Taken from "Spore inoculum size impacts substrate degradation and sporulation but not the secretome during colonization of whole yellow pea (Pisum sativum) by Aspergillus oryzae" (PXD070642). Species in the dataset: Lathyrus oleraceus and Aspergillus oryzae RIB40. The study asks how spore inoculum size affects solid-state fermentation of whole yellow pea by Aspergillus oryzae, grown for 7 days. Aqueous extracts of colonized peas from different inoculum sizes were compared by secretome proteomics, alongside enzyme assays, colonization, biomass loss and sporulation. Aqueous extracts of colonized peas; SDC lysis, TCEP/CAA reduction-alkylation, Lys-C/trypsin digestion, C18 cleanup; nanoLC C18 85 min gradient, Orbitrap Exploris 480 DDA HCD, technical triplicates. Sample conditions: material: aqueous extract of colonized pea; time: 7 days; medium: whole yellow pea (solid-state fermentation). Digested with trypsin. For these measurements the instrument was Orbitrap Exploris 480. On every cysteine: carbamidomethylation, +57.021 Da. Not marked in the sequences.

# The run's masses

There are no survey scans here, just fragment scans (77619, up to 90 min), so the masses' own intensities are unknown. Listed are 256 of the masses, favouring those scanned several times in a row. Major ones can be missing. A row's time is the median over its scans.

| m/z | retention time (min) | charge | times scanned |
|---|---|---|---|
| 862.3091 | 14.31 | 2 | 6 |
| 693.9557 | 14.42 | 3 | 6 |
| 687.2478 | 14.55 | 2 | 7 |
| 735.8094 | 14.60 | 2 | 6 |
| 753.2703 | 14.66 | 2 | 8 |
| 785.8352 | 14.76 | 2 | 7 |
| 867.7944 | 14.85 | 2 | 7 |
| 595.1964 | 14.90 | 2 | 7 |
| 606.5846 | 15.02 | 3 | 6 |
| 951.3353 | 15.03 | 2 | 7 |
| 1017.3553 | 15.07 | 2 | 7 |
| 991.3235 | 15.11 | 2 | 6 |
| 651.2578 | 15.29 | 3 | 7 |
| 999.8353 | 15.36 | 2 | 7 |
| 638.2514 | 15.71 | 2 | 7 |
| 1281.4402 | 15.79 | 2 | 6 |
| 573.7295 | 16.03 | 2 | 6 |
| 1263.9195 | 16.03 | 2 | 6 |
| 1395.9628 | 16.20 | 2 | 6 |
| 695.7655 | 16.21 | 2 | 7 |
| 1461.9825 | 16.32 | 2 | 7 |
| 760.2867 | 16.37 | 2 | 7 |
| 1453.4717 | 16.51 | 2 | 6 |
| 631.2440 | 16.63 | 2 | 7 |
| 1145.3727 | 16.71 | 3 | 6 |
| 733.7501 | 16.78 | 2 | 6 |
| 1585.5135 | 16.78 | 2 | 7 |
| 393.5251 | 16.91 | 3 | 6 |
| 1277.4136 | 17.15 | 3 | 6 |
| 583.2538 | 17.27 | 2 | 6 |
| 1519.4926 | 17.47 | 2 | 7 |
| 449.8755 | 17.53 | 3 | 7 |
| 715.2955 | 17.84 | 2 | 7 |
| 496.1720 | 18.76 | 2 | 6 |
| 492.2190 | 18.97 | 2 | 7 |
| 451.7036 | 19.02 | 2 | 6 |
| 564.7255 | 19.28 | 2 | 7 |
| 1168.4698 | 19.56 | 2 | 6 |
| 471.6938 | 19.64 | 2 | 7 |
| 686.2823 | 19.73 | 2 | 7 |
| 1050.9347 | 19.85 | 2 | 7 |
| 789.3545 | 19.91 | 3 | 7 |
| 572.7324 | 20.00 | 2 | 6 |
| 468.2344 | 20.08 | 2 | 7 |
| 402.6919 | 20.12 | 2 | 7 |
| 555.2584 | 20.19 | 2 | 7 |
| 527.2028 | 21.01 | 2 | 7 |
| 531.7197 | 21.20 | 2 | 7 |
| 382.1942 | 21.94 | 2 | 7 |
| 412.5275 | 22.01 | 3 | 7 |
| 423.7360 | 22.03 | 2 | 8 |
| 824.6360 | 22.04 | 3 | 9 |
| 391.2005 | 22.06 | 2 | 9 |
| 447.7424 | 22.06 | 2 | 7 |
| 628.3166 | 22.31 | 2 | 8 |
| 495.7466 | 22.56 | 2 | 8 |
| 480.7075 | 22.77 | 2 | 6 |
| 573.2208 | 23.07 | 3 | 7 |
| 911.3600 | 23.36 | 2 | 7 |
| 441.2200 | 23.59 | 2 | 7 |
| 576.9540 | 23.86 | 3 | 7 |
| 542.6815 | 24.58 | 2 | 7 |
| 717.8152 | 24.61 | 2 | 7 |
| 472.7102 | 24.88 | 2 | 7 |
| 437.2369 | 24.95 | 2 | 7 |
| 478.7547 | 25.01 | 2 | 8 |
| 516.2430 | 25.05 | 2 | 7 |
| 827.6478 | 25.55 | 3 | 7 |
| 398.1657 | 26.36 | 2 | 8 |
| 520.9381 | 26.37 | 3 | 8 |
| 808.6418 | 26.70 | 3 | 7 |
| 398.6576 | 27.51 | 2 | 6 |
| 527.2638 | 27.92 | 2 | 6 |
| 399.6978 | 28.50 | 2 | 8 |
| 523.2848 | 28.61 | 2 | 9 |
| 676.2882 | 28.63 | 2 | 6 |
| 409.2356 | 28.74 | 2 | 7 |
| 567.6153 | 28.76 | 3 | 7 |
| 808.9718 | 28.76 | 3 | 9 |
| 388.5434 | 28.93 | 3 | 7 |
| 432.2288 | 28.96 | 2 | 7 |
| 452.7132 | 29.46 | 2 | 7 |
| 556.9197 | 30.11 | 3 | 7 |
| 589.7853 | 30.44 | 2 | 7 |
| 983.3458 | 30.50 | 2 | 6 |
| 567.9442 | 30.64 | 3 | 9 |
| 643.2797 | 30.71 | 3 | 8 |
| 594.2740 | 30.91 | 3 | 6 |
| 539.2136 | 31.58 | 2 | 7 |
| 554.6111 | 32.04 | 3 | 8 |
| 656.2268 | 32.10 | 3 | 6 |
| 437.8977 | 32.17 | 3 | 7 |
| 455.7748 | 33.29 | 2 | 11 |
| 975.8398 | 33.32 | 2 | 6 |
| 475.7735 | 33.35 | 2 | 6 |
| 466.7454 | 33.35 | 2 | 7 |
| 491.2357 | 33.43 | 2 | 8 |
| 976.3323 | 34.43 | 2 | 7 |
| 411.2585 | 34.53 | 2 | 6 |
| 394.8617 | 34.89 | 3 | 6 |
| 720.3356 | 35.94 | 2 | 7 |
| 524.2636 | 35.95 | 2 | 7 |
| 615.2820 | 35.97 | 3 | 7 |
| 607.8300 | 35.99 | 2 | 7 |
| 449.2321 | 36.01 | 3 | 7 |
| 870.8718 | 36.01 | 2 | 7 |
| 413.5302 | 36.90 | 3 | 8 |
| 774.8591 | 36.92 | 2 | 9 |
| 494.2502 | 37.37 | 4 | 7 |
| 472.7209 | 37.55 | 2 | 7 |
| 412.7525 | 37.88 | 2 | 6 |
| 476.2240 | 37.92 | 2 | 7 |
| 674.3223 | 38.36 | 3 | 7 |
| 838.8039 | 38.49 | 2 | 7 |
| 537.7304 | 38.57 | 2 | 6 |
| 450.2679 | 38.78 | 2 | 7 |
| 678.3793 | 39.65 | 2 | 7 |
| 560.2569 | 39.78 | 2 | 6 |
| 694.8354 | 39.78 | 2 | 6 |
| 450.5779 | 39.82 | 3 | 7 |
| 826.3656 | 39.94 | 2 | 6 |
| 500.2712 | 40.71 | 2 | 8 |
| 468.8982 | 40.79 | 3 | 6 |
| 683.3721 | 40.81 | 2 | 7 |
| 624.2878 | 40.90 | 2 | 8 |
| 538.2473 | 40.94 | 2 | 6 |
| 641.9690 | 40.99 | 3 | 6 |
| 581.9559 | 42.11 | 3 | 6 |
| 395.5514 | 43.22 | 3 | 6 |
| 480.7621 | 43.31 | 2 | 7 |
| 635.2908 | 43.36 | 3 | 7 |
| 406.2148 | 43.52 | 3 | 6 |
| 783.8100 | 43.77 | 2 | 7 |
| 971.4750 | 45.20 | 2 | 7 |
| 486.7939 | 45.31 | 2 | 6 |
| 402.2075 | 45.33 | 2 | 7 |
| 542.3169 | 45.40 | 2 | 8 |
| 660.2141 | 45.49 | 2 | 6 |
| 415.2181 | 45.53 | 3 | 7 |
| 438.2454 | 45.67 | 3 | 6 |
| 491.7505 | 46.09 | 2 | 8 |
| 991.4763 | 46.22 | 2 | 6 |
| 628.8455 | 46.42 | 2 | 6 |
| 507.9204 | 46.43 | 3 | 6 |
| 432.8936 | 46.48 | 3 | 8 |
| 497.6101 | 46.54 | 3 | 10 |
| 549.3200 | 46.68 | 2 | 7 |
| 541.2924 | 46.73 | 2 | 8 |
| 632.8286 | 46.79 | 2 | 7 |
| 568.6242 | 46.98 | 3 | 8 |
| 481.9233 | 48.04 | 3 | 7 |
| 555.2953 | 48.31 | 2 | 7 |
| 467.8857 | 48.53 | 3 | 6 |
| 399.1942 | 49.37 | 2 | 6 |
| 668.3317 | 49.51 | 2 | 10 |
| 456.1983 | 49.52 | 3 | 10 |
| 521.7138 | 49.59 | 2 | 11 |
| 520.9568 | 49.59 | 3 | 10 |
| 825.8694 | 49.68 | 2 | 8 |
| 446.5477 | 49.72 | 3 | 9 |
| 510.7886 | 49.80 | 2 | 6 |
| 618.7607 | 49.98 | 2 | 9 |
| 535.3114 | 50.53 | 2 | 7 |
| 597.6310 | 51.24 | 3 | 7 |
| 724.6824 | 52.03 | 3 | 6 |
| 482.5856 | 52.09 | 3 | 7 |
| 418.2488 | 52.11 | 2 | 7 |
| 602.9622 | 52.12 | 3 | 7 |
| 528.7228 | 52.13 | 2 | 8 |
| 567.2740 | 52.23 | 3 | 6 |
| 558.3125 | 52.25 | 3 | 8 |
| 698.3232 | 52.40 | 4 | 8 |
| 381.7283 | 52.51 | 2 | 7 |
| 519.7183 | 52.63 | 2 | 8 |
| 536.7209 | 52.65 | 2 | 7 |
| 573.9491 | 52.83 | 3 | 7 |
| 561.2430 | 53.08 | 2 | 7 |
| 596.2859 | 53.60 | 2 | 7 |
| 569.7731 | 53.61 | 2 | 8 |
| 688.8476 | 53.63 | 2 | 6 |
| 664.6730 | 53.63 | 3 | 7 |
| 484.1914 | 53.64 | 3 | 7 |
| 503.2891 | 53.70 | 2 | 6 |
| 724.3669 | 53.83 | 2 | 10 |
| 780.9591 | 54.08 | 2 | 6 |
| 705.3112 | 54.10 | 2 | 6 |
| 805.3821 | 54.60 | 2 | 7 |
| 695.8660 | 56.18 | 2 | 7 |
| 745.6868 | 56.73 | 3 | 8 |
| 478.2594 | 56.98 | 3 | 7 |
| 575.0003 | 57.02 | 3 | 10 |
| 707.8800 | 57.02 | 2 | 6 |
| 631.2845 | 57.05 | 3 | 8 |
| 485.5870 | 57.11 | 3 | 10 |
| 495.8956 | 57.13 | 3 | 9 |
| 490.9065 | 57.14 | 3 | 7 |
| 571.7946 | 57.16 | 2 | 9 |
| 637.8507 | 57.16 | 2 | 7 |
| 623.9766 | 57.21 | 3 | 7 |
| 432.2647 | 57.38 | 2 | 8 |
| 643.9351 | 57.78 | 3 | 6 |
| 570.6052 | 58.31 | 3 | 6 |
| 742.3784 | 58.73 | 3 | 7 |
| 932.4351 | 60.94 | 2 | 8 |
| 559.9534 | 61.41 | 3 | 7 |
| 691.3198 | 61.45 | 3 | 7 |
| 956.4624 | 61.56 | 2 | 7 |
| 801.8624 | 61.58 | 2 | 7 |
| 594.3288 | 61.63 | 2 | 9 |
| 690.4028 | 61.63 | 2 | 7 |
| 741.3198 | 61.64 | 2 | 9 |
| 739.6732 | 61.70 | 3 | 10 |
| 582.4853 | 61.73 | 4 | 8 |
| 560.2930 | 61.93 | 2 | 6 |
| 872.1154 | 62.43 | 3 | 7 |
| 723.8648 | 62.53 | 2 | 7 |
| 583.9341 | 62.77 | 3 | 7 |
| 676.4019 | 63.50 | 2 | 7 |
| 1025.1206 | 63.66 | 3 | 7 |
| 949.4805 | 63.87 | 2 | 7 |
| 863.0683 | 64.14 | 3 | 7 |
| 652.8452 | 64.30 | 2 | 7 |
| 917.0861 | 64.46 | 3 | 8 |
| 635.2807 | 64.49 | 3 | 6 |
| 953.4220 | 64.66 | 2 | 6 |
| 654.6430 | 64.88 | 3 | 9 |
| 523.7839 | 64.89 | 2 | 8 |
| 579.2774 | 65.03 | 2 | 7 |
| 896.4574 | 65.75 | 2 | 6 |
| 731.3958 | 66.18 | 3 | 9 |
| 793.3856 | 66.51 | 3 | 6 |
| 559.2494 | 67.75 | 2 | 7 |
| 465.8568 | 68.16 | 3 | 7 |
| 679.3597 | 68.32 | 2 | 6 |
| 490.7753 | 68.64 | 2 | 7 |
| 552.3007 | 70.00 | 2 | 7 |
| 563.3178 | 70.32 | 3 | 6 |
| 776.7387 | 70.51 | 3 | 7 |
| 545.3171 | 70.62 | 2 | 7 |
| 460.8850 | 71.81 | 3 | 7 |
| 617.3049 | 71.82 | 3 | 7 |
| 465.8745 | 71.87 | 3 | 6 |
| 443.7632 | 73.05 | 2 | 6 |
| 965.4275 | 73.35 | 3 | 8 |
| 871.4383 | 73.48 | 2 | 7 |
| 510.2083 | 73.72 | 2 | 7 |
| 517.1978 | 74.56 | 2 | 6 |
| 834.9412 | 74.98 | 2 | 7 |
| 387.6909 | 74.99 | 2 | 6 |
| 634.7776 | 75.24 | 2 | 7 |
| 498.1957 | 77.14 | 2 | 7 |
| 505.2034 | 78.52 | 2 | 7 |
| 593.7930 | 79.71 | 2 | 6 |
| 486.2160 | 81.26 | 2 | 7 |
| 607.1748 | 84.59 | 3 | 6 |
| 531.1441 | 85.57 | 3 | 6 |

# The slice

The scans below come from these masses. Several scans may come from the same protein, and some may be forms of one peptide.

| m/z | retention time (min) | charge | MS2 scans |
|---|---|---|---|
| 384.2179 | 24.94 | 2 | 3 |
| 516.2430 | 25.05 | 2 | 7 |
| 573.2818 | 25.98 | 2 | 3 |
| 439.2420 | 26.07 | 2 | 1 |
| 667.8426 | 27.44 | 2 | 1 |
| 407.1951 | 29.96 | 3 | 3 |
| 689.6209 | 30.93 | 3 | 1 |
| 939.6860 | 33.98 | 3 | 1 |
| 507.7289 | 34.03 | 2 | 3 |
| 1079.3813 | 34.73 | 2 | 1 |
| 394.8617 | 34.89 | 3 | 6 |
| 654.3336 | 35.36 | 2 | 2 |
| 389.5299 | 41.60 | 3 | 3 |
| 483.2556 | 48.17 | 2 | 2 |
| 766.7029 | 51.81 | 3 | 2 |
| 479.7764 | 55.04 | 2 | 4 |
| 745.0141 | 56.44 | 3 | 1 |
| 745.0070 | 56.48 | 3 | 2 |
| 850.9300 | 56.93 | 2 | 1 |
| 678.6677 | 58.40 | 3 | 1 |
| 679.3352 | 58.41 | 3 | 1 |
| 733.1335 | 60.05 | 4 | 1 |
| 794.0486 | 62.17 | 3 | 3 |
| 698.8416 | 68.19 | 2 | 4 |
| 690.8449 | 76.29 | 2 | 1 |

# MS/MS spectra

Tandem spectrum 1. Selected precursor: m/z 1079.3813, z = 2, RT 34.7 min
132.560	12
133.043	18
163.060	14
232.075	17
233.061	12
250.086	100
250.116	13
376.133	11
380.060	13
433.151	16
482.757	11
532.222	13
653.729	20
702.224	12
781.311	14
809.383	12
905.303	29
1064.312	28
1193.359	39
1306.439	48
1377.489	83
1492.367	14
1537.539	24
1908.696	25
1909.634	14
Leading candidate: CSSHDDCSDELACTNGVCA, good, 90%
Source protein: DNA, SC113 (AO090113000062, Q2U5P2)
Peak labels:
- y2, 250.09
- y7, 781.31
- b6, 702.22
- b9, 1064.31
- b10, 1193.36
- b11, 1306.44
- b11^2+, 653.73
- b12, 1377.49
- b13, 1537.54
- b16^2+, 905.30
- b17, 1908.70
- y2-18, 232.08
- a1, 133.04
- internal CTN, 376.13
- internal CTNG, 433.15

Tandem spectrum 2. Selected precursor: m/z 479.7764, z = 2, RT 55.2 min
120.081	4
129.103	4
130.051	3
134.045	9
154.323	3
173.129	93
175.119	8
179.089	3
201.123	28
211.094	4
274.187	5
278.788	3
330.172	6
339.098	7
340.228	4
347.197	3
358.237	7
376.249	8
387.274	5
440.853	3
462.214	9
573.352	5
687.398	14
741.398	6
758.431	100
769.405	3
Leading candidate: TVANWLVR, firm, 99%
Source protein: alkaline phosphatase (AO090012000725, Q2UC62)
Peak labels:
- y1, 175.12
- y2, 274.19
- y3, 387.27
- y4, 573.35
- y5, 687.40
- y6, 758.43
- b2, 201.12
- y6-17, 741.40
- a2, 173.13

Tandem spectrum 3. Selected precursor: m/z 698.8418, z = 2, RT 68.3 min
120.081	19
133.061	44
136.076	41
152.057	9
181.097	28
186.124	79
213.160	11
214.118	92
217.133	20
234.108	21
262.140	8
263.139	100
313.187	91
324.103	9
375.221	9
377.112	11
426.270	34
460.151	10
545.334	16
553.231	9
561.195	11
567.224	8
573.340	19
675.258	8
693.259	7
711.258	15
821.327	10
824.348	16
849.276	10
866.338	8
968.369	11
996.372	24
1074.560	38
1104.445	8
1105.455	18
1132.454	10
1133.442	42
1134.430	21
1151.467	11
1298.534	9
Leading candidate: NVVLFIGDGM(+15.99)TTN, firm, 99%
Source protein: alkaline phosphatase (AO090012000725, Q2UC62)
Peak labels:
- y1, 133.06
- y2, 234.11
- y7, 711.26
- y8, 824.35
- b2, 214.12
- b3, 313.19
- b4, 426.27
- b5, 573.34
- a2, 186.12
- internal VL, 213.16
- internal GDGM(+15.99), 377.11
- imm. F, 120.08

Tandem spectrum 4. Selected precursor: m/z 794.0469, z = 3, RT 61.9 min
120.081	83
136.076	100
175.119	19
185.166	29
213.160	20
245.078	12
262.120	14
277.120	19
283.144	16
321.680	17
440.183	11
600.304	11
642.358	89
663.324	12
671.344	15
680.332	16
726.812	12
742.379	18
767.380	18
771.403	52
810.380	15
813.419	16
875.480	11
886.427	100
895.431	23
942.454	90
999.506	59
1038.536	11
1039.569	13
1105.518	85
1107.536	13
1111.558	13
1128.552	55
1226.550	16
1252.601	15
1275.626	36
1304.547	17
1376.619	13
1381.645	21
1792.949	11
Leading candidate: KGEEGVAAAEYFEIDEPQLER, firm, 99%
Source protein: alkaline phosphatase (AO090012000725, Q2UC62)
Peak labels:
- y1, 175.12
- y5, 642.36
- y5^2+, 321.68
- y6, 771.40
- y7, 886.43
- y8, 999.51
- y9, 1128.55
- y10, 1275.63
- b6, 600.30
- b7, 671.34
- b8, 742.38
- b9, 813.42
- b10, 942.45
- b11, 1105.52
- b12, 1252.60
- b13, 1381.65
- internal DE, 245.08
- internal FE, 277.12
- internal EYF, 440.18
- imm. F, 120.08
- imm. Y, 136.08

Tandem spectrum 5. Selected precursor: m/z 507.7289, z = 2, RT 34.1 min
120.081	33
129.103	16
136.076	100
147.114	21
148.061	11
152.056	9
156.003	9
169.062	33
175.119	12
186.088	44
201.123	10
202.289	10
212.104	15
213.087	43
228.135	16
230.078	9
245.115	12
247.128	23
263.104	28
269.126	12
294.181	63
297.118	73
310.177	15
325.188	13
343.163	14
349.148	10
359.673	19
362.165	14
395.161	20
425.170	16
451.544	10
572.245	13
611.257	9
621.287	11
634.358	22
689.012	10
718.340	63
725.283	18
Leading candidate: (-17.03)-QGQPDPDFK, firm, 98%
Source protein: alkaline phosphatase (AO090012000725, Q2UC62)
Peak labels:
- y1, 147.11
- y2, 294.18
- y5, 621.29
- y6, 718.34
- y6^2+, 359.67
- b2, 169.06
- b3, 297.12
- y1-18, 129.10
- a3, 269.13
- internal PDPD, 425.17
- imm. F, 120.08

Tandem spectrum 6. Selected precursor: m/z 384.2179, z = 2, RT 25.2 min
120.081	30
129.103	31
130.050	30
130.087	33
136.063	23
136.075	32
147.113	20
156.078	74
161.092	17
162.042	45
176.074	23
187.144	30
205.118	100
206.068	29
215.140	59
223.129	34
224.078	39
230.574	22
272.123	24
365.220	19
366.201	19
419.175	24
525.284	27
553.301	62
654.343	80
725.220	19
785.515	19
Leading candidate: LTSTFAK, good, 95%
Source protein: Probable rhamnogalacturonate lyase B (rglB, Q2UDJ8)
Peak labels:
- y1, 147.11
- y3, 365.22
- y5, 553.30
- y6, 654.34
- b2, 215.14
- y1-18, 129.10
- y1-17, 130.09
- a2, 187.14
- imm. F, 120.08

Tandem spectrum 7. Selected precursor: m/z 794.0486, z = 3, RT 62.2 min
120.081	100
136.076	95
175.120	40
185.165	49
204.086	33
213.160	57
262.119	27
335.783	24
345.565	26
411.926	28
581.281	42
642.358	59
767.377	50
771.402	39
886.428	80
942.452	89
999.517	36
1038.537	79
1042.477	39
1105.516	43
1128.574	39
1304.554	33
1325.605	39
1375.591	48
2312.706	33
Same precursor as scan 4 and at about the same time. The peaks in common include that scan's b10, b11, y1, y5, y6, y7, y8 and y9.
Leading candidate: KGEEGVAAAEYFEIDEPQLER, good, 90%
Source protein: alkaline phosphatase (AO090012000725, Q2UC62)
Peak labels:
- y1, 175.12
- y5, 642.36
- y6, 771.40
- y7, 886.43
- y8, 999.52
- y9, 1128.57
- b10, 942.45
- b11, 1105.52
- imm. F, 120.08
- imm. Y, 136.08

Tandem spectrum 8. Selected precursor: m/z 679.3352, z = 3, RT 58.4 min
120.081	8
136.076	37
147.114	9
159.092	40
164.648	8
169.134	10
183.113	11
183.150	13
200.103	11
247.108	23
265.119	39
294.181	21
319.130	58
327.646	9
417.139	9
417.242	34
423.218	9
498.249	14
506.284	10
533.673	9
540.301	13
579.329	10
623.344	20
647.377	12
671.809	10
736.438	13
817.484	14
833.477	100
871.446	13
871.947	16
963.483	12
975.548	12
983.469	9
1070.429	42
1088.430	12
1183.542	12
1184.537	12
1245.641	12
Leading candidate: EYSANSHGGANIPLSLEFK selected as M+2, good, 90%
Source protein: DNA, SC113 (AO090113000062, Q2U5P2)
Peak labels:
- y1, 147.11
- y2, 294.18
- y3, 423.22
- y5, 623.34
- y6, 736.44
- y7, 833.48
- y7^2+, 417.24
- y17^2+, 871.45
- b11, 1088.43
- b11-18, 1070.43
- a2, 265.12
- internal PLSLE, 540.30
- imm. F, 120.08
- imm. Y, 136.08
- y17^2+ isotope, 871.95

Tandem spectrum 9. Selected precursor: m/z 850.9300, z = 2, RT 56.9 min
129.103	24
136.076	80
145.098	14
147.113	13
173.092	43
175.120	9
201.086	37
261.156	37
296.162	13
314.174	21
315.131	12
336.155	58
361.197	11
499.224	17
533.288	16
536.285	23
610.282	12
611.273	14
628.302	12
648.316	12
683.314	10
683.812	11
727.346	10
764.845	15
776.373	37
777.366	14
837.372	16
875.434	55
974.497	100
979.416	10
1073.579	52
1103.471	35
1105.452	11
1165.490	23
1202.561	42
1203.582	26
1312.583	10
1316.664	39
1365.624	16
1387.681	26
Leading candidate: EAIANEVVVQDATWR, firm, 99%
Source protein: Probable rhamnogalacturonate lyase B (rglB, Q2UDJ8)
Peak labels:
- y1, 175.12
- y2, 361.20
- y4, 533.29
- y5, 648.32
- y6, 776.37
- y7, 875.43
- y8, 974.50
- y9, 1073.58
- y11, 1316.66
- y12, 1387.68
- b2, 201.09
- b3, 314.17
- b6, 628.30
- b3-18, 296.16
- b6-18, 610.28
- b6-17, 611.27
- a2, 173.09
- internal ANE, 315.13

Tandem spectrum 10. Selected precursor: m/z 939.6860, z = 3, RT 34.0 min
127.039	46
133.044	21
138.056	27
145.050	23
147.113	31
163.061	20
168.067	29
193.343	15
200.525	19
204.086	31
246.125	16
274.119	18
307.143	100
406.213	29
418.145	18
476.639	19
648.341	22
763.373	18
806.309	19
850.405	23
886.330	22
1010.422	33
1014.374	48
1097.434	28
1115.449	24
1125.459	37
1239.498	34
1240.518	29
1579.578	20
Leading candidate: SWEGHCEGATCSSENDCSDELVCK, firm, 99%
Source protein: DNA, SC113 (AO090113000062, Q2U5P2)
Peak labels:
- y1, 147.11
- y2, 307.14
- y3, 406.21
- y5, 648.34
- y6, 763.37
- y7, 850.41
- y8, 1010.42
- y9, 1125.46
- y10, 1239.50
- b2, 274.12
- b9, 1014.37
- a2, 246.13
- imm. C(cam), 133.04

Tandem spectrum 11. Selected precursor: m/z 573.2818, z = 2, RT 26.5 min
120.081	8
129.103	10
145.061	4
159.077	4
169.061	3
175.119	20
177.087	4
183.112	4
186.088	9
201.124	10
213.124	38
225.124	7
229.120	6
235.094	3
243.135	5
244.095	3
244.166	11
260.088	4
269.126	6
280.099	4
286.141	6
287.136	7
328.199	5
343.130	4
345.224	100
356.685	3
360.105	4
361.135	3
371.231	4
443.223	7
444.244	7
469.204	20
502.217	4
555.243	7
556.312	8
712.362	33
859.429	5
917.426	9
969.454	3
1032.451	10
Leading candidate: ANTFPGQADPK, fair, 70%; another sequence or form, speculative, 30%
Source protein: DNA, SC113 (AO090113000062, Q2U5P2), if the peptide is right
Peak labels:
- y2, 244.17
- y7, 712.36
- y7^2+, 356.69
- y8, 859.43
- b2, 186.09
- b3, 287.14
- y1-18, 129.10
- b2-17, 169.06
- b3-18, 269.13
- internal PGQAD, 469.20
- imm. F, 120.08

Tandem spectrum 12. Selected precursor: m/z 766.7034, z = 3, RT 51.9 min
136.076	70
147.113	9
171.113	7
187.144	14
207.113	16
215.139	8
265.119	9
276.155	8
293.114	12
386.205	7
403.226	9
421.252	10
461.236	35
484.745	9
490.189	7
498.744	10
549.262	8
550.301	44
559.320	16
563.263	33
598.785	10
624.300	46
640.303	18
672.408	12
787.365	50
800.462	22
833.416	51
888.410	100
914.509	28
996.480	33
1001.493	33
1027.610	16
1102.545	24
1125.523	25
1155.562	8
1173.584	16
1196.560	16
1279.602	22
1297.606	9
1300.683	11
Leading candidate: VALHEPGEYEATLTYYGQEK, firm, 99%
Source protein: alkaline phosphatase (AO090012000725, Q2UC62)
Peak labels:
- y1, 147.11
- y2, 276.16
- y4, 461.24
- y5, 624.30
- y6, 787.37
- y7, 888.41
- y8, 1001.49
- y9, 1102.55
- y10, 1173.58
- b2, 171.11
- b4, 421.25
- b5, 550.30
- b8, 833.42
- b9, 996.48
- b9^2+, 498.74
- b10, 1125.52
- b10^2+, 563.26
- b11, 1196.56
- b11^2+, 598.79
- b12, 1297.61
- y3-18, 386.21
- y10-18, 1155.56
- b12-18, 1279.60
- b12-18^2+, 640.30
- internal TL-28, 187.14
- internal TL, 215.14
- internal TY, 265.12
- internal EY, 293.11
- imm. Y, 136.08

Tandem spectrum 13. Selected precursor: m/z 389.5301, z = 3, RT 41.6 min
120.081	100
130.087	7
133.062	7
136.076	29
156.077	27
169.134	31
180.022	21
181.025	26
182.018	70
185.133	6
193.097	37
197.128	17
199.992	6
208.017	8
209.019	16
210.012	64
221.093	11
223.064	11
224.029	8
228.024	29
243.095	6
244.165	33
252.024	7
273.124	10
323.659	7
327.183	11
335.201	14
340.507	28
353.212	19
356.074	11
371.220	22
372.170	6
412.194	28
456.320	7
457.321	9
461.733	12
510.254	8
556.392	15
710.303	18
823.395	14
Leading candidate: FPVLGHQMTH, firm, 99%
Source protein: alkaline phosphatase (AO090012000725, Q2UC62)
Peak labels:
- y1, 156.08
- y6, 710.30
- y7, 823.40
- y7^2+, 412.19
- y8^2+, 461.73
- y9^2+, 510.25
- y9^3+, 340.51
- imm. F, 120.08

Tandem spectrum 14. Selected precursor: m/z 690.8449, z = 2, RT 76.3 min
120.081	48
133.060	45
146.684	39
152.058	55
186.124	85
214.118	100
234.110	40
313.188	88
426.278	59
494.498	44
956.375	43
Against scan 3, this peptide measures about 15.99 Da lighter. Recurring here: scan 3's b2, b3, b4, y1 and y2.
Leading candidate: NVVLFIGDGMTTN, good, 90%
Source protein: alkaline phosphatase (AO090012000725, Q2UC62)
Peak labels:
- y1, 133.06
- y2, 234.11
- b2, 214.12
- b3, 313.19
- b4, 426.28
- a2, 186.12
- imm. F, 120.08

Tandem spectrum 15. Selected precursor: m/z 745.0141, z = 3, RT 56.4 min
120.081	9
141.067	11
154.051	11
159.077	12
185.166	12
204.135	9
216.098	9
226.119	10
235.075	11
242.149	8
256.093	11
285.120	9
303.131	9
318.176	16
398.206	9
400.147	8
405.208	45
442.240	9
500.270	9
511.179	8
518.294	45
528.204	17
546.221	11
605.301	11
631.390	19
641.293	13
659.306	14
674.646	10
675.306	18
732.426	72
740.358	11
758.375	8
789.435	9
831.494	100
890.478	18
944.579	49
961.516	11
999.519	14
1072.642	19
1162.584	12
Leading candidate: SM(+15.99)DSFITDSANSATALYTGHK, good, 85%; another sequence or form, speculative, 15%
Source protein: alkaline phosphatase (AO090012000725, Q2UC62)
Peak labels:
- y4, 442.24
- y5, 605.30
- y7, 789.44
- y8, 890.48
- y9, 961.52
- y11, 1162.58
- b2, 235.08
- imm. F, 120.08

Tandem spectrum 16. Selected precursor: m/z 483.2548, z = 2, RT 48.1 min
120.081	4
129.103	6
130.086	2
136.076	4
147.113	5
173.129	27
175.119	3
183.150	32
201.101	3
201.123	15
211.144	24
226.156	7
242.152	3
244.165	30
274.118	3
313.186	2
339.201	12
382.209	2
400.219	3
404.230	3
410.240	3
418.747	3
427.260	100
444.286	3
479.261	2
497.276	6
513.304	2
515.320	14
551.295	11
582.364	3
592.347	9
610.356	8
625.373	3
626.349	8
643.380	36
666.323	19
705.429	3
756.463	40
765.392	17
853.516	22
Leading candidate: SLVDFSAAR, good, 85%; another sequence or form, speculative, 15%
Source protein: DNA, SC113 (AO090113000062, Q2U5P2)
Peak labels:
- y1, 175.12
- y4, 404.23
- y5, 551.30
- y6, 666.32
- y7, 765.39
- b2, 201.12
- a2, 173.13
- imm. F, 120.08
Another precursor seems to contribute: LPLQASLPK (2+, m/z 483.80): y1 147.11, b2 211.14, y2 244.17, y4 444.29, y5 515.32, b6 610.36, y6 643.38, y7 756.46, y8 853.52

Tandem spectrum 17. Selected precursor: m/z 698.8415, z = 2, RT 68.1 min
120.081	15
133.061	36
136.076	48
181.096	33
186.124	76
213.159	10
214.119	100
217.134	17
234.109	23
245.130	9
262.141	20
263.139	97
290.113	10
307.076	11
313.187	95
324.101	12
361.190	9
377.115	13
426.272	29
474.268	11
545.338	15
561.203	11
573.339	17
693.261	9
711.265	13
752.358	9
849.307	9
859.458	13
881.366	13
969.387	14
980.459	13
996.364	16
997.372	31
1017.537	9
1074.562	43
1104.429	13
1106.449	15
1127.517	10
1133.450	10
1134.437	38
Same precursor as scan 3 and at about the same time. Recurring here: scan 3's b2, b3, b4, b5, y1, y2 and y7.
Leading candidate: NVVLFIGDGM(+15.99)TTN, firm, 99%
Source protein: alkaline phosphatase (AO090012000725, Q2UC62)
Peak labels:
- y1, 133.06
- y2, 234.11
- y7, 711.27
- b2, 214.12
- b3, 313.19
- b4, 426.27
- b5, 573.34
- a2, 186.12
- internal VL, 213.16
- internal GDGM(+15.99), 377.12
- imm. F, 120.08

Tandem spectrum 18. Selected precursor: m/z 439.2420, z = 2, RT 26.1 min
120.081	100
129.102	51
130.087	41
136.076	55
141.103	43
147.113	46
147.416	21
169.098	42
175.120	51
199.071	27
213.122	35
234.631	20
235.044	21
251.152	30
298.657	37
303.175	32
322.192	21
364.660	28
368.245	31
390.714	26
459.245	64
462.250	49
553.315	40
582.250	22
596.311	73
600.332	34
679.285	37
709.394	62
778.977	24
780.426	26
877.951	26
Leading candidate: PALHFHR, firm, 98%
Source protein: DNA, SC113 (AO090113000062, Q2U5P2)
Peak labels:
- y1, 175.12
- y3, 459.25
- y4, 596.31
- y4^2+, 298.66
- y5, 709.39
- y6, 780.43
- y6^2+, 390.71
- b2, 169.10
- a2, 141.10
- internal LH, 251.15
- imm. F, 120.08

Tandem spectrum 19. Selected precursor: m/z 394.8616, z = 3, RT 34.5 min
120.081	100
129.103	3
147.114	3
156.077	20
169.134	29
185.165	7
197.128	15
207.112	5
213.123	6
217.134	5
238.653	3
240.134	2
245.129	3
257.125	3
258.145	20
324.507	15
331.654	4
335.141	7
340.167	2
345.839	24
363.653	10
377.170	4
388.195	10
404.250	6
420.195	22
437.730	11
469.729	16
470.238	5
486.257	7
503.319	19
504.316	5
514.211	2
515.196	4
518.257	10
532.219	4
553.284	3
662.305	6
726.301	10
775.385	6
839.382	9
Relative to scan 13, this peptide measures about 15.99 Da heavier. Shared peaks include scan 13's y1. Shifted by that mass, divided by the ion's charge: that scan's y6 to 726.30, y7 to 839.38, y7^2+ to 420.20, y8^2+ to 469.73, y9^2+ to 518.26.
Leading candidate: FPVLGHQM(+15.99)TH, firm, 99%
Source protein: alkaline phosphatase (AO090012000725, Q2UC62)
Peak labels:
- y1, 156.08
- y2, 257.13
- y4, 532.22
- y5^2+, 335.14
- y6, 726.30
- y6^2+, 363.65
- y7, 839.38
- y7^2+, 420.20
- y8^2+, 469.73
- y9^2+, 518.26
- y9^3+, 345.84
- b2, 245.13
- y4-18, 514.21
- y4-17, 515.20
- y6-64, 662.31
- y6-64^2+, 331.65
- y7-64, 775.39
- y7-64^2+, 388.20
- y8-64^2+, 437.73
- y9-64^2+, 486.26
- a2, 217.13
- internal PV-28, 169.13
- internal PV, 197.13
- imm. F, 120.08

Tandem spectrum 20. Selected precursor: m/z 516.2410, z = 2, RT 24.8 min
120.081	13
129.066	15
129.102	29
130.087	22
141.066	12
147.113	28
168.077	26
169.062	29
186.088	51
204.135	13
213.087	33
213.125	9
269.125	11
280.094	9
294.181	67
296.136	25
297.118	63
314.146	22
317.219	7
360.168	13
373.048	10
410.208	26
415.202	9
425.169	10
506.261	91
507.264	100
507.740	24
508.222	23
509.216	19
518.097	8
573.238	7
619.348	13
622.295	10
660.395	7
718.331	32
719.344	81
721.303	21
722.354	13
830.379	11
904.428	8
Against scan 5, this peptide measures about 17.02 Da heavier. The peaks in common include that scan's y1 and y2. Moved by the same mass: scan 5's b2 to 186.09, b3 to 314.15.
Leading candidate: QGQPDPDFK, firm, 99%
Source protein: alkaline phosphatase (AO090012000725, Q2UC62)
Peak labels:
- y1, 147.11
- y2, 294.18
- y4, 506.26
- b2, 186.09
- b3, 314.15
- y1-18, 129.10
- y1-17, 130.09
- b2-18, 168.08
- b2-17, 169.06
- b3-18, 296.14
- b3-17, 297.12
- internal PD, 213.09
- internal PDPD, 425.17
- imm. F, 120.08

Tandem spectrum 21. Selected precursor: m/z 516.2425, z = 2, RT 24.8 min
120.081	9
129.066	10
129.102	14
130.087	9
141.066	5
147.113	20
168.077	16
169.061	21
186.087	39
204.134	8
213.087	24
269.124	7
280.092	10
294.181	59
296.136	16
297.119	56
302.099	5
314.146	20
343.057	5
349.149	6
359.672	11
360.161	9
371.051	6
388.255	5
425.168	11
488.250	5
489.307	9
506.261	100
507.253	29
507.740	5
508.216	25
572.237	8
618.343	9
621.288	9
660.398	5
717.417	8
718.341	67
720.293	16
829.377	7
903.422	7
Same precursor as scan 20 and at about the same time. Shared peaks include scan 20's b2, b3, y1, y2 and y4.
Leading candidate: QGQPDPDFK, firm, 99%
Source protein: alkaline phosphatase (AO090012000725, Q2UC62)
Peak labels:
- y1, 147.11
- y2, 294.18
- y4, 506.26
- y5, 621.29
- y6, 718.34
- y6^2+, 359.67
- y8, 903.42
- b2, 186.09
- b3, 314.15
- y1-18, 129.10
- y1-17, 130.09
- y4-18, 488.25
- y7-17, 829.38
- b2-18, 168.08
- b2-17, 169.06
- b3-18, 296.14
- b3-17, 297.12
- b5-18, 508.22
- b7-18, 720.29
- internal PD, 213.09
- internal PDPD, 425.17
- internal PDPDF, 572.24
- imm. F, 120.08

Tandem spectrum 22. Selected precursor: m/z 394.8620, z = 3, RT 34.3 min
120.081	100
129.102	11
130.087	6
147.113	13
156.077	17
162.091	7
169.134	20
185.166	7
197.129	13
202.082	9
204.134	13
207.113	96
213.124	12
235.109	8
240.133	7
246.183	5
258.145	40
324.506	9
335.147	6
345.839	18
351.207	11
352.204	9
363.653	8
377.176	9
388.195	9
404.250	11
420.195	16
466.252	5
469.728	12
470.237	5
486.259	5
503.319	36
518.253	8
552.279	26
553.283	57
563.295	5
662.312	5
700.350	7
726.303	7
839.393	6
Same precursor as scan 19 and at about the same time. The peaks in common include scan 19's y5^2+, y6, y6^2+, y7, y7^2+, y8^2+, y9^2+ and y9^3+.
Leading candidate: FPVLGHQM(+15.99)TH, good, 90%
Source protein: alkaline phosphatase (AO090012000725, Q2UC62)
Peak labels:
- y1, 156.08
- y5^2+, 335.15
- y6, 726.30
- y6^2+, 363.65
- y7, 839.39
- y7^2+, 420.20
- y8^2+, 469.73
- y9^2+, 518.25
- y9^3+, 345.84
- y7-64^2+, 388.20
- y9-64^2+, 486.26
- imm. F, 120.08

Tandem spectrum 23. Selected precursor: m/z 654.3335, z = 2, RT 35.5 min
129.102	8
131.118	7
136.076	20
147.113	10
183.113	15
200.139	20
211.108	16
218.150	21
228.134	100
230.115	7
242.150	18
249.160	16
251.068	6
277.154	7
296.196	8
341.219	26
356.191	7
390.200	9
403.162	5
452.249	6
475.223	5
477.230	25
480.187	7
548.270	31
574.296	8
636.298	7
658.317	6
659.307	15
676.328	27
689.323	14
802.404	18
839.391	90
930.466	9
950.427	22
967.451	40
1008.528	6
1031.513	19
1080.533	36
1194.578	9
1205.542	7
Leading candidate: LNLQYQASGDAK, firm, 99%
Source protein: DNA, SC113 (AO090113000062, Q2U5P2)
Peak labels:
- y1, 147.11
- y2, 218.15
- y4, 390.20
- y5, 477.23
- y6, 548.27
- y7, 676.33
- y8, 839.39
- y9, 967.45
- y10, 1080.53
- y11, 1194.58
- b2, 228.13
- b3, 341.22
- y1-18, 129.10
- y7-18, 658.32
- y7-17, 659.31
- y9-17, 950.43
- y9-18^2+, 475.22
- b2-17, 211.11
- b4-17, 452.25
- a2, 200.14
- internal LQ, 242.15
- internal NLQ, 356.19
- imm. Y, 136.08
Another precursor seems to contribute: LYTQLDSNPTR (2+, m/z 654.33): b2 277.15, y5 574.30, y6 689.32, y7 802.40, y8 930.47, y9 1031.51

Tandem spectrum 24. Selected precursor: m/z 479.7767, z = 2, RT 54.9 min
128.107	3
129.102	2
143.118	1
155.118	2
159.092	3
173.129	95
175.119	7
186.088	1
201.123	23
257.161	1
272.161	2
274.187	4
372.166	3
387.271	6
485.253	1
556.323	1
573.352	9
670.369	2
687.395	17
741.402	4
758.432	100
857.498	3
Same precursor as scan 2 and at about the same time. Recurring here: scan 2's b2, y1, y2, y3, y4, y5 and y6.
Leading candidate: TVANWLVR, firm, 99%
Source protein: alkaline phosphatase (AO090012000725, Q2UC62)
Peak labels:
- y1, 175.12
- y2, 274.19
- y3, 387.27
- y4, 573.35
- y5, 687.40
- y6, 758.43
- y7, 857.50
- b2, 201.12
- b3, 272.16
- y2-17, 257.16
- y4-17, 556.32
- y5-17, 670.37
- y6-17, 741.40
- a2, 173.13
- internal AN, 186.09
- internal ANW, 372.17
- internal ANWL, 485.25
- imm. W, 159.09

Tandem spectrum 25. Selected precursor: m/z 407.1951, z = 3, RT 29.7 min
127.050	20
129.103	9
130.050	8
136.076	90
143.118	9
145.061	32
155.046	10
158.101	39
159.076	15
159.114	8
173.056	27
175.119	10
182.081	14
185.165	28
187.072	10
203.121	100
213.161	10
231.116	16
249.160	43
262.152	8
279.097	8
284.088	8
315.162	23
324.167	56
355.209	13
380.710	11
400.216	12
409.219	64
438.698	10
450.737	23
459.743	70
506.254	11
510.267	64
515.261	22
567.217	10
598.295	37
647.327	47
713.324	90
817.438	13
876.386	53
Leading candidate: DGETGLHTFSR, firm, 99%
Source protein: Probable rhamnogalacturonate lyase B (rglB, Q2UDJ8)
Peak labels:
- y1, 175.12
- y2, 262.15
- y3, 409.22
- y4, 510.27
- y5, 647.33
- y5^2+, 324.17
- y6^2+, 380.71
- y7, 817.44
- y8^2+, 459.74
- b2, 173.06
- y5-18^2+, 315.16
- y7-18^2+, 400.22
- y8-18^2+, 450.74
- y9-18^2+, 515.26
- b2-18, 155.05
- b3-18, 284.09
- a2, 145.06
- internal TG, 159.08
- internal GE, 187.07

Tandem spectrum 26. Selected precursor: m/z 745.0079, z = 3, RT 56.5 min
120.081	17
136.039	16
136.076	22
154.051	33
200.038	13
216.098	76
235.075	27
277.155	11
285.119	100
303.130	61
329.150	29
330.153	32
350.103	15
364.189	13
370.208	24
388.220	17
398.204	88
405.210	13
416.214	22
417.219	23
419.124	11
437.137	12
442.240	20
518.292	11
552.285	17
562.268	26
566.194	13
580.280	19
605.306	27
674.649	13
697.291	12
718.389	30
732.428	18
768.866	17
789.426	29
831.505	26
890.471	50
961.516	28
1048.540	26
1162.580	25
Same precursor as scan 15 and at about the same time. The peaks in common include that scan's b2, y4, y5, y7, y8, y9 and y11.
Leading candidate: SM(+15.99)DSFITDSANSATALYTGHK, firm, 99%
Source protein: alkaline phosphatase (AO090012000725, Q2UC62)
Peak labels:
- y4, 442.24
- y5, 605.31
- y6, 718.39
- y7, 789.43
- y8, 890.47
- y9, 961.52
- y10, 1048.54
- y11, 1162.58
- y15^2+, 768.87
- b2, 235.08
- b3, 350.10
- b4, 437.14
- b6, 697.29
- b4-18, 419.12
- b5-18, 566.19
- imm. F, 120.08
- imm. Y, 136.08

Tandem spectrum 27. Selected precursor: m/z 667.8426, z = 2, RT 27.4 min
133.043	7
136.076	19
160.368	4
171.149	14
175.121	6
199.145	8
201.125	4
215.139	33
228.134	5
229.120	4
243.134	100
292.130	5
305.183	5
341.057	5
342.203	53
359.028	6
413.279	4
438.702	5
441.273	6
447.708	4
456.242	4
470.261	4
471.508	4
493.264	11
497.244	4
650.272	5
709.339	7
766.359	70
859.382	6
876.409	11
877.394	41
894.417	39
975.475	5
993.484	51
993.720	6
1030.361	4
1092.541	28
Leading candidate: LEVVQGTDSTGTK, firm, 99%
Source protein: Probable rhamnogalacturonate lyase B (rglB, Q2UDJ8)
Peak labels:
- y3, 305.18
- y5, 493.26
- y7, 709.34
- y8, 766.36
- y9, 894.42
- y9^2+, 447.71
- y10, 993.48
- y10^2+, 497.24
- y11, 1092.54
- b2, 243.13
- b3, 342.20
- b4, 441.27
- y9-18, 876.41
- y9-17, 877.39
- y9-18^2+, 438.70
- y10-18, 975.48
- a2, 215.14
- a4, 413.28
- internal VV-28, 171.15
- internal VV, 199.15
- internal EV-28, 201.13
- internal VQ, 228.13
- internal EV, 229.12

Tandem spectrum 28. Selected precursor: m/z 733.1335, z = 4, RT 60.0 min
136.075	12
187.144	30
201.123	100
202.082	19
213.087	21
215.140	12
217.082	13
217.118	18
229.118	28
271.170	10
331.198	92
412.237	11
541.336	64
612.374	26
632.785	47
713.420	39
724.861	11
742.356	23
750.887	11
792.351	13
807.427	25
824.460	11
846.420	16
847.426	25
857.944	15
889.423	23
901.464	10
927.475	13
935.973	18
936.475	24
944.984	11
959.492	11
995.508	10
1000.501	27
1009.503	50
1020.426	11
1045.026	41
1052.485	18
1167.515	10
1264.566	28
Leading candidate: TLFRPNTELW(+3.99)THLTSSEAQTAPLPSK, fair, 65%; another sequence or form, speculative, 35%
Source protein: Probable rhamnogalacturonate lyase B (rglB, Q2UDJ8), if the peptide is right
Peak labels:
- y3, 331.20
- y5, 541.34
- y5^2+, 271.17
- y6, 612.37
- y7, 713.42
- b2, 215.14
- b8, 959.49
- b12^2+, 750.89
- b13^2+, 807.43
- b14^2+, 857.94
- b15^2+, 901.46
- b16^2+, 944.98
- b17^2+, 1009.50
- b18^2+, 1045.03
- y2-17, 217.12
- y8-17, 824.46
- y8-18^2+, 412.24
- b16-18^2+, 935.97
- b16-17^2+, 936.48
- b17-18^2+, 1000.50
- a2, 187.14
- internal SE, 217.08

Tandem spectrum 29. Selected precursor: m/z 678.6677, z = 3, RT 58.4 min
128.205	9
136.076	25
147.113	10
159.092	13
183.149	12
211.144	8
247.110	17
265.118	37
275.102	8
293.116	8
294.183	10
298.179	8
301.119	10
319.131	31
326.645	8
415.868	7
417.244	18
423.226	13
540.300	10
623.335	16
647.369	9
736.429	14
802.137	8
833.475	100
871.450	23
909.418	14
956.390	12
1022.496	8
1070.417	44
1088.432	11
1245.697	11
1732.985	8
Leading candidate: EYSANSHGGANIPLSLEFK, firm, 99%
Source protein: DNA, SC113 (AO090113000062, Q2U5P2)
Peak labels:
- y1, 147.11
- y2, 294.18
- y3, 423.23
- y5, 623.34
- y6, 736.43
- y7, 833.48
- y7^2+, 417.24
- y12, 1245.70
- y17^2+, 871.45
- b2, 293.12
- b11, 1088.43
- b2-18, 275.10
- b10-18, 956.39
- b11-18, 1070.42
- a2, 265.12
- internal IP-28, 183.15
- internal IP, 211.14
- internal PLS, 298.18
- imm. Y, 136.08

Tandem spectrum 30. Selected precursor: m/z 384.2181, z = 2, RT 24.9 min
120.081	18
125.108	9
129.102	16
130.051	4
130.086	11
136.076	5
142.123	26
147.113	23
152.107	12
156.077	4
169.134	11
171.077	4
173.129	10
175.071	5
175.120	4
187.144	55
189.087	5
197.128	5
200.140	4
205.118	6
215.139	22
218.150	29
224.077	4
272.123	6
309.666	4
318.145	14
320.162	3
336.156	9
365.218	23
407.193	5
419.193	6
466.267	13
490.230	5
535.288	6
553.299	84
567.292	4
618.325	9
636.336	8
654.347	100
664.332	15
Same precursor as scan 6 and at about the same time. The peaks in common include that scan's b2, y1, y3, y5 and y6.
Leading candidate: LTSTFAK, firm, 99%
Source protein: Probable rhamnogalacturonate lyase B (rglB, Q2UDJ8)
Peak labels:
- y1, 147.11
- y2, 218.15
- y3, 365.22
- y4, 466.27
- y5, 553.30
- y6, 654.35
- b2, 215.14
- y1-18, 129.10
- y1-17, 130.09
- y2-18, 200.14
- y5-18, 535.29
- y6-18, 636.34
- b2-18, 197.13
- a2, 187.14
- internal TS-18, 171.08
- internal TS, 189.09
- internal STF-18, 318.15
- internal TFA, 320.16
- internal STF, 336.16
- internal STFA, 407.19
- imm. F, 120.08

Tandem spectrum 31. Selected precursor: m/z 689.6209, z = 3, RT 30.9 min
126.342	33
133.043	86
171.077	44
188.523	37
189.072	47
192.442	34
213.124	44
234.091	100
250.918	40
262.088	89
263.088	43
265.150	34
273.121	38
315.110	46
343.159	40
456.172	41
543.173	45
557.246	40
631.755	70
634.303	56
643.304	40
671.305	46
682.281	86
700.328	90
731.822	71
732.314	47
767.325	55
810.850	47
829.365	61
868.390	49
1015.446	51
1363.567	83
Leading candidate: CTANSAVTCSWEGHCAGAK, firm, 99%
Source protein: DNA, SC113 (AO090113000062, Q2U5P2)
Peak labels:
- y6, 643.30
- y7, 700.33
- y8, 829.37
- y9, 1015.45
- y11^2+, 631.76
- y12, 1363.57
- y12^2+, 682.28
- y13^2+, 731.82
- y14^2+, 767.33
- y15^2+, 810.85
- b2, 262.09
- b3-18, 315.11
- a1, 133.04
- a2, 234.09
- internal ANS, 273.12

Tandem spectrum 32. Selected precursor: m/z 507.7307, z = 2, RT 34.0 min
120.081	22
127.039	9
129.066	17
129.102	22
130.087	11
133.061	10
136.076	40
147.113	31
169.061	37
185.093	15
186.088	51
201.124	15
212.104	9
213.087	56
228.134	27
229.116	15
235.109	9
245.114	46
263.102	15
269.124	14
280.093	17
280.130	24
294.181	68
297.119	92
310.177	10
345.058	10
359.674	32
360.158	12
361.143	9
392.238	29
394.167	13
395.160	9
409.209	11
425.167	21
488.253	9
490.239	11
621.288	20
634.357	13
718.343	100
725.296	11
Same precursor as scan 5 and at about the same time. The peaks in common include that scan's b2, b3, y1, y2, y5, y6 and y6^2+.
Leading candidate: (-17.03)-QGQPDPDFK, firm, 99%
Source protein: alkaline phosphatase (AO090012000725, Q2UC62)
Peak labels:
- y1, 147.11
- y2, 294.18
- y3, 409.21
- y5, 621.29
- y6, 718.34
- y6^2+, 359.67
- b2, 169.06
- b3, 297.12
- y1-18, 129.10
- y1-17, 130.09
- y4-18, 488.25
- b3-17, 280.09
- a3, 269.12
- internal PD-28, 185.09
- internal GQ, 186.09
- internal PD, 213.09
- internal DF-28, 235.11
- internal DF, 263.10
- internal PDF, 360.16
- internal PDPD, 425.17
- imm. F, 120.08

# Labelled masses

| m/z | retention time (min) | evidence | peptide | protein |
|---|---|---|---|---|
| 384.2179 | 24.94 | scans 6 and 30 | LTSTFAK | rglB |
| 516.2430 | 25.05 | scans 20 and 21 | QGQPDPDFK | alkaline phosphatase (Q2UC62) |
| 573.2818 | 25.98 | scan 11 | ANTFPGQADPK (uncertain) | DNA, SC113 (Q2U5P2), if the peptide is right |
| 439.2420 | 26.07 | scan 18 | PALHFHR | DNA, SC113 (Q2U5P2) |
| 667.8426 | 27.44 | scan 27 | LEVVQGTDSTGTK | rglB |
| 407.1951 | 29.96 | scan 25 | DGETGLHTFSR | rglB |
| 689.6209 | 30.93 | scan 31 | CTANSAVTCSWEGHCAGAK | DNA, SC113 (Q2U5P2) |
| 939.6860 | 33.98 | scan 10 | SWEGHCEGATCSSENDCSDELVCK | DNA, SC113 (Q2U5P2) |
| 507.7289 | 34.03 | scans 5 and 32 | (-17.03)-QGQPDPDFK | alkaline phosphatase (Q2UC62) |
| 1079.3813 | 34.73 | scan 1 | CSSHDDCSDELACTNGVCA | DNA, SC113 (Q2U5P2) |
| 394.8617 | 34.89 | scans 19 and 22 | FPVLGHQM(+15.99)TH | alkaline phosphatase (Q2UC62) |
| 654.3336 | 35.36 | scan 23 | LNLQYQASGDAK | DNA, SC113 (Q2U5P2) |
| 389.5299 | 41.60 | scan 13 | FPVLGHQMTH | alkaline phosphatase (Q2UC62) |
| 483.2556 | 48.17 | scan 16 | SLVDFSAAR | DNA, SC113 (Q2U5P2) |
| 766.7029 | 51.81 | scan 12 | VALHEPGEYEATLTYYGQEK | alkaline phosphatase (Q2UC62) |
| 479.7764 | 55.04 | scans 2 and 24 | TVANWLVR | alkaline phosphatase (Q2UC62) |
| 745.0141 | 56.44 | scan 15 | SM(+15.99)DSFITDSANSATALYTGHK | alkaline phosphatase (Q2UC62) |
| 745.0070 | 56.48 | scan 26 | SM(+15.99)DSFITDSANSATALYTGHK | alkaline phosphatase (Q2UC62) |
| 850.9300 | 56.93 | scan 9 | EAIANEVVVQDATWR | rglB |
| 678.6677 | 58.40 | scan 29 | EYSANSHGGANIPLSLEFK | DNA, SC113 (Q2U5P2) |
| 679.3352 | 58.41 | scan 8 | EYSANSHGGANIPLSLEFK selected as M+2 | DNA, SC113 (Q2U5P2) |
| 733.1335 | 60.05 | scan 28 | TLFRPNTELW(+3.99)THLTSSEAQTAPLPSK (uncertain) | rglB, if the peptide is right |
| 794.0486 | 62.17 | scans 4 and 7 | KGEEGVAAAEYFEIDEPQLER | alkaline phosphatase (Q2UC62) |
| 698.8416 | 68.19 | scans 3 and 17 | NVVLFIGDGM(+15.99)TTN | alkaline phosphatase (Q2UC62) |
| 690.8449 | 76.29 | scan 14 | NVVLFIGDGMTTN | alkaline phosphatase (Q2UC62) |

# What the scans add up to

- Scans 1, 8, 10, 16, 18, 23, 29 and 31: 7 peptides of DNA, SC113 (AO090113000062, Q2U5P2). These scans cover residues 20-28, 67-73, 125-143, 147-158, 305-328 and 332-369 of its 369 residues. Scan 11 may belong here too.
- Scans 2, 3, 4, 5, 7, 12, 13, 14, 15, 17, 19, 20, 21, 22, 24, 26 and 32: 7 peptides of alkaline phosphatase (AO090012000725, Q2UC62). These scans cover residues 64-72, 78-98, 128-155, 165-177 and 203-233 of its 652 residues.
- Scans 6, 9, 25, 27 and 30: 4 peptides of Probable rhamnogalacturonate lyase B (rglB, Q2UDJ8). These scans cover residues 37-43, 91-103, 128-138 and 183-197 of its 238 residues. Scan 28 may belong here too.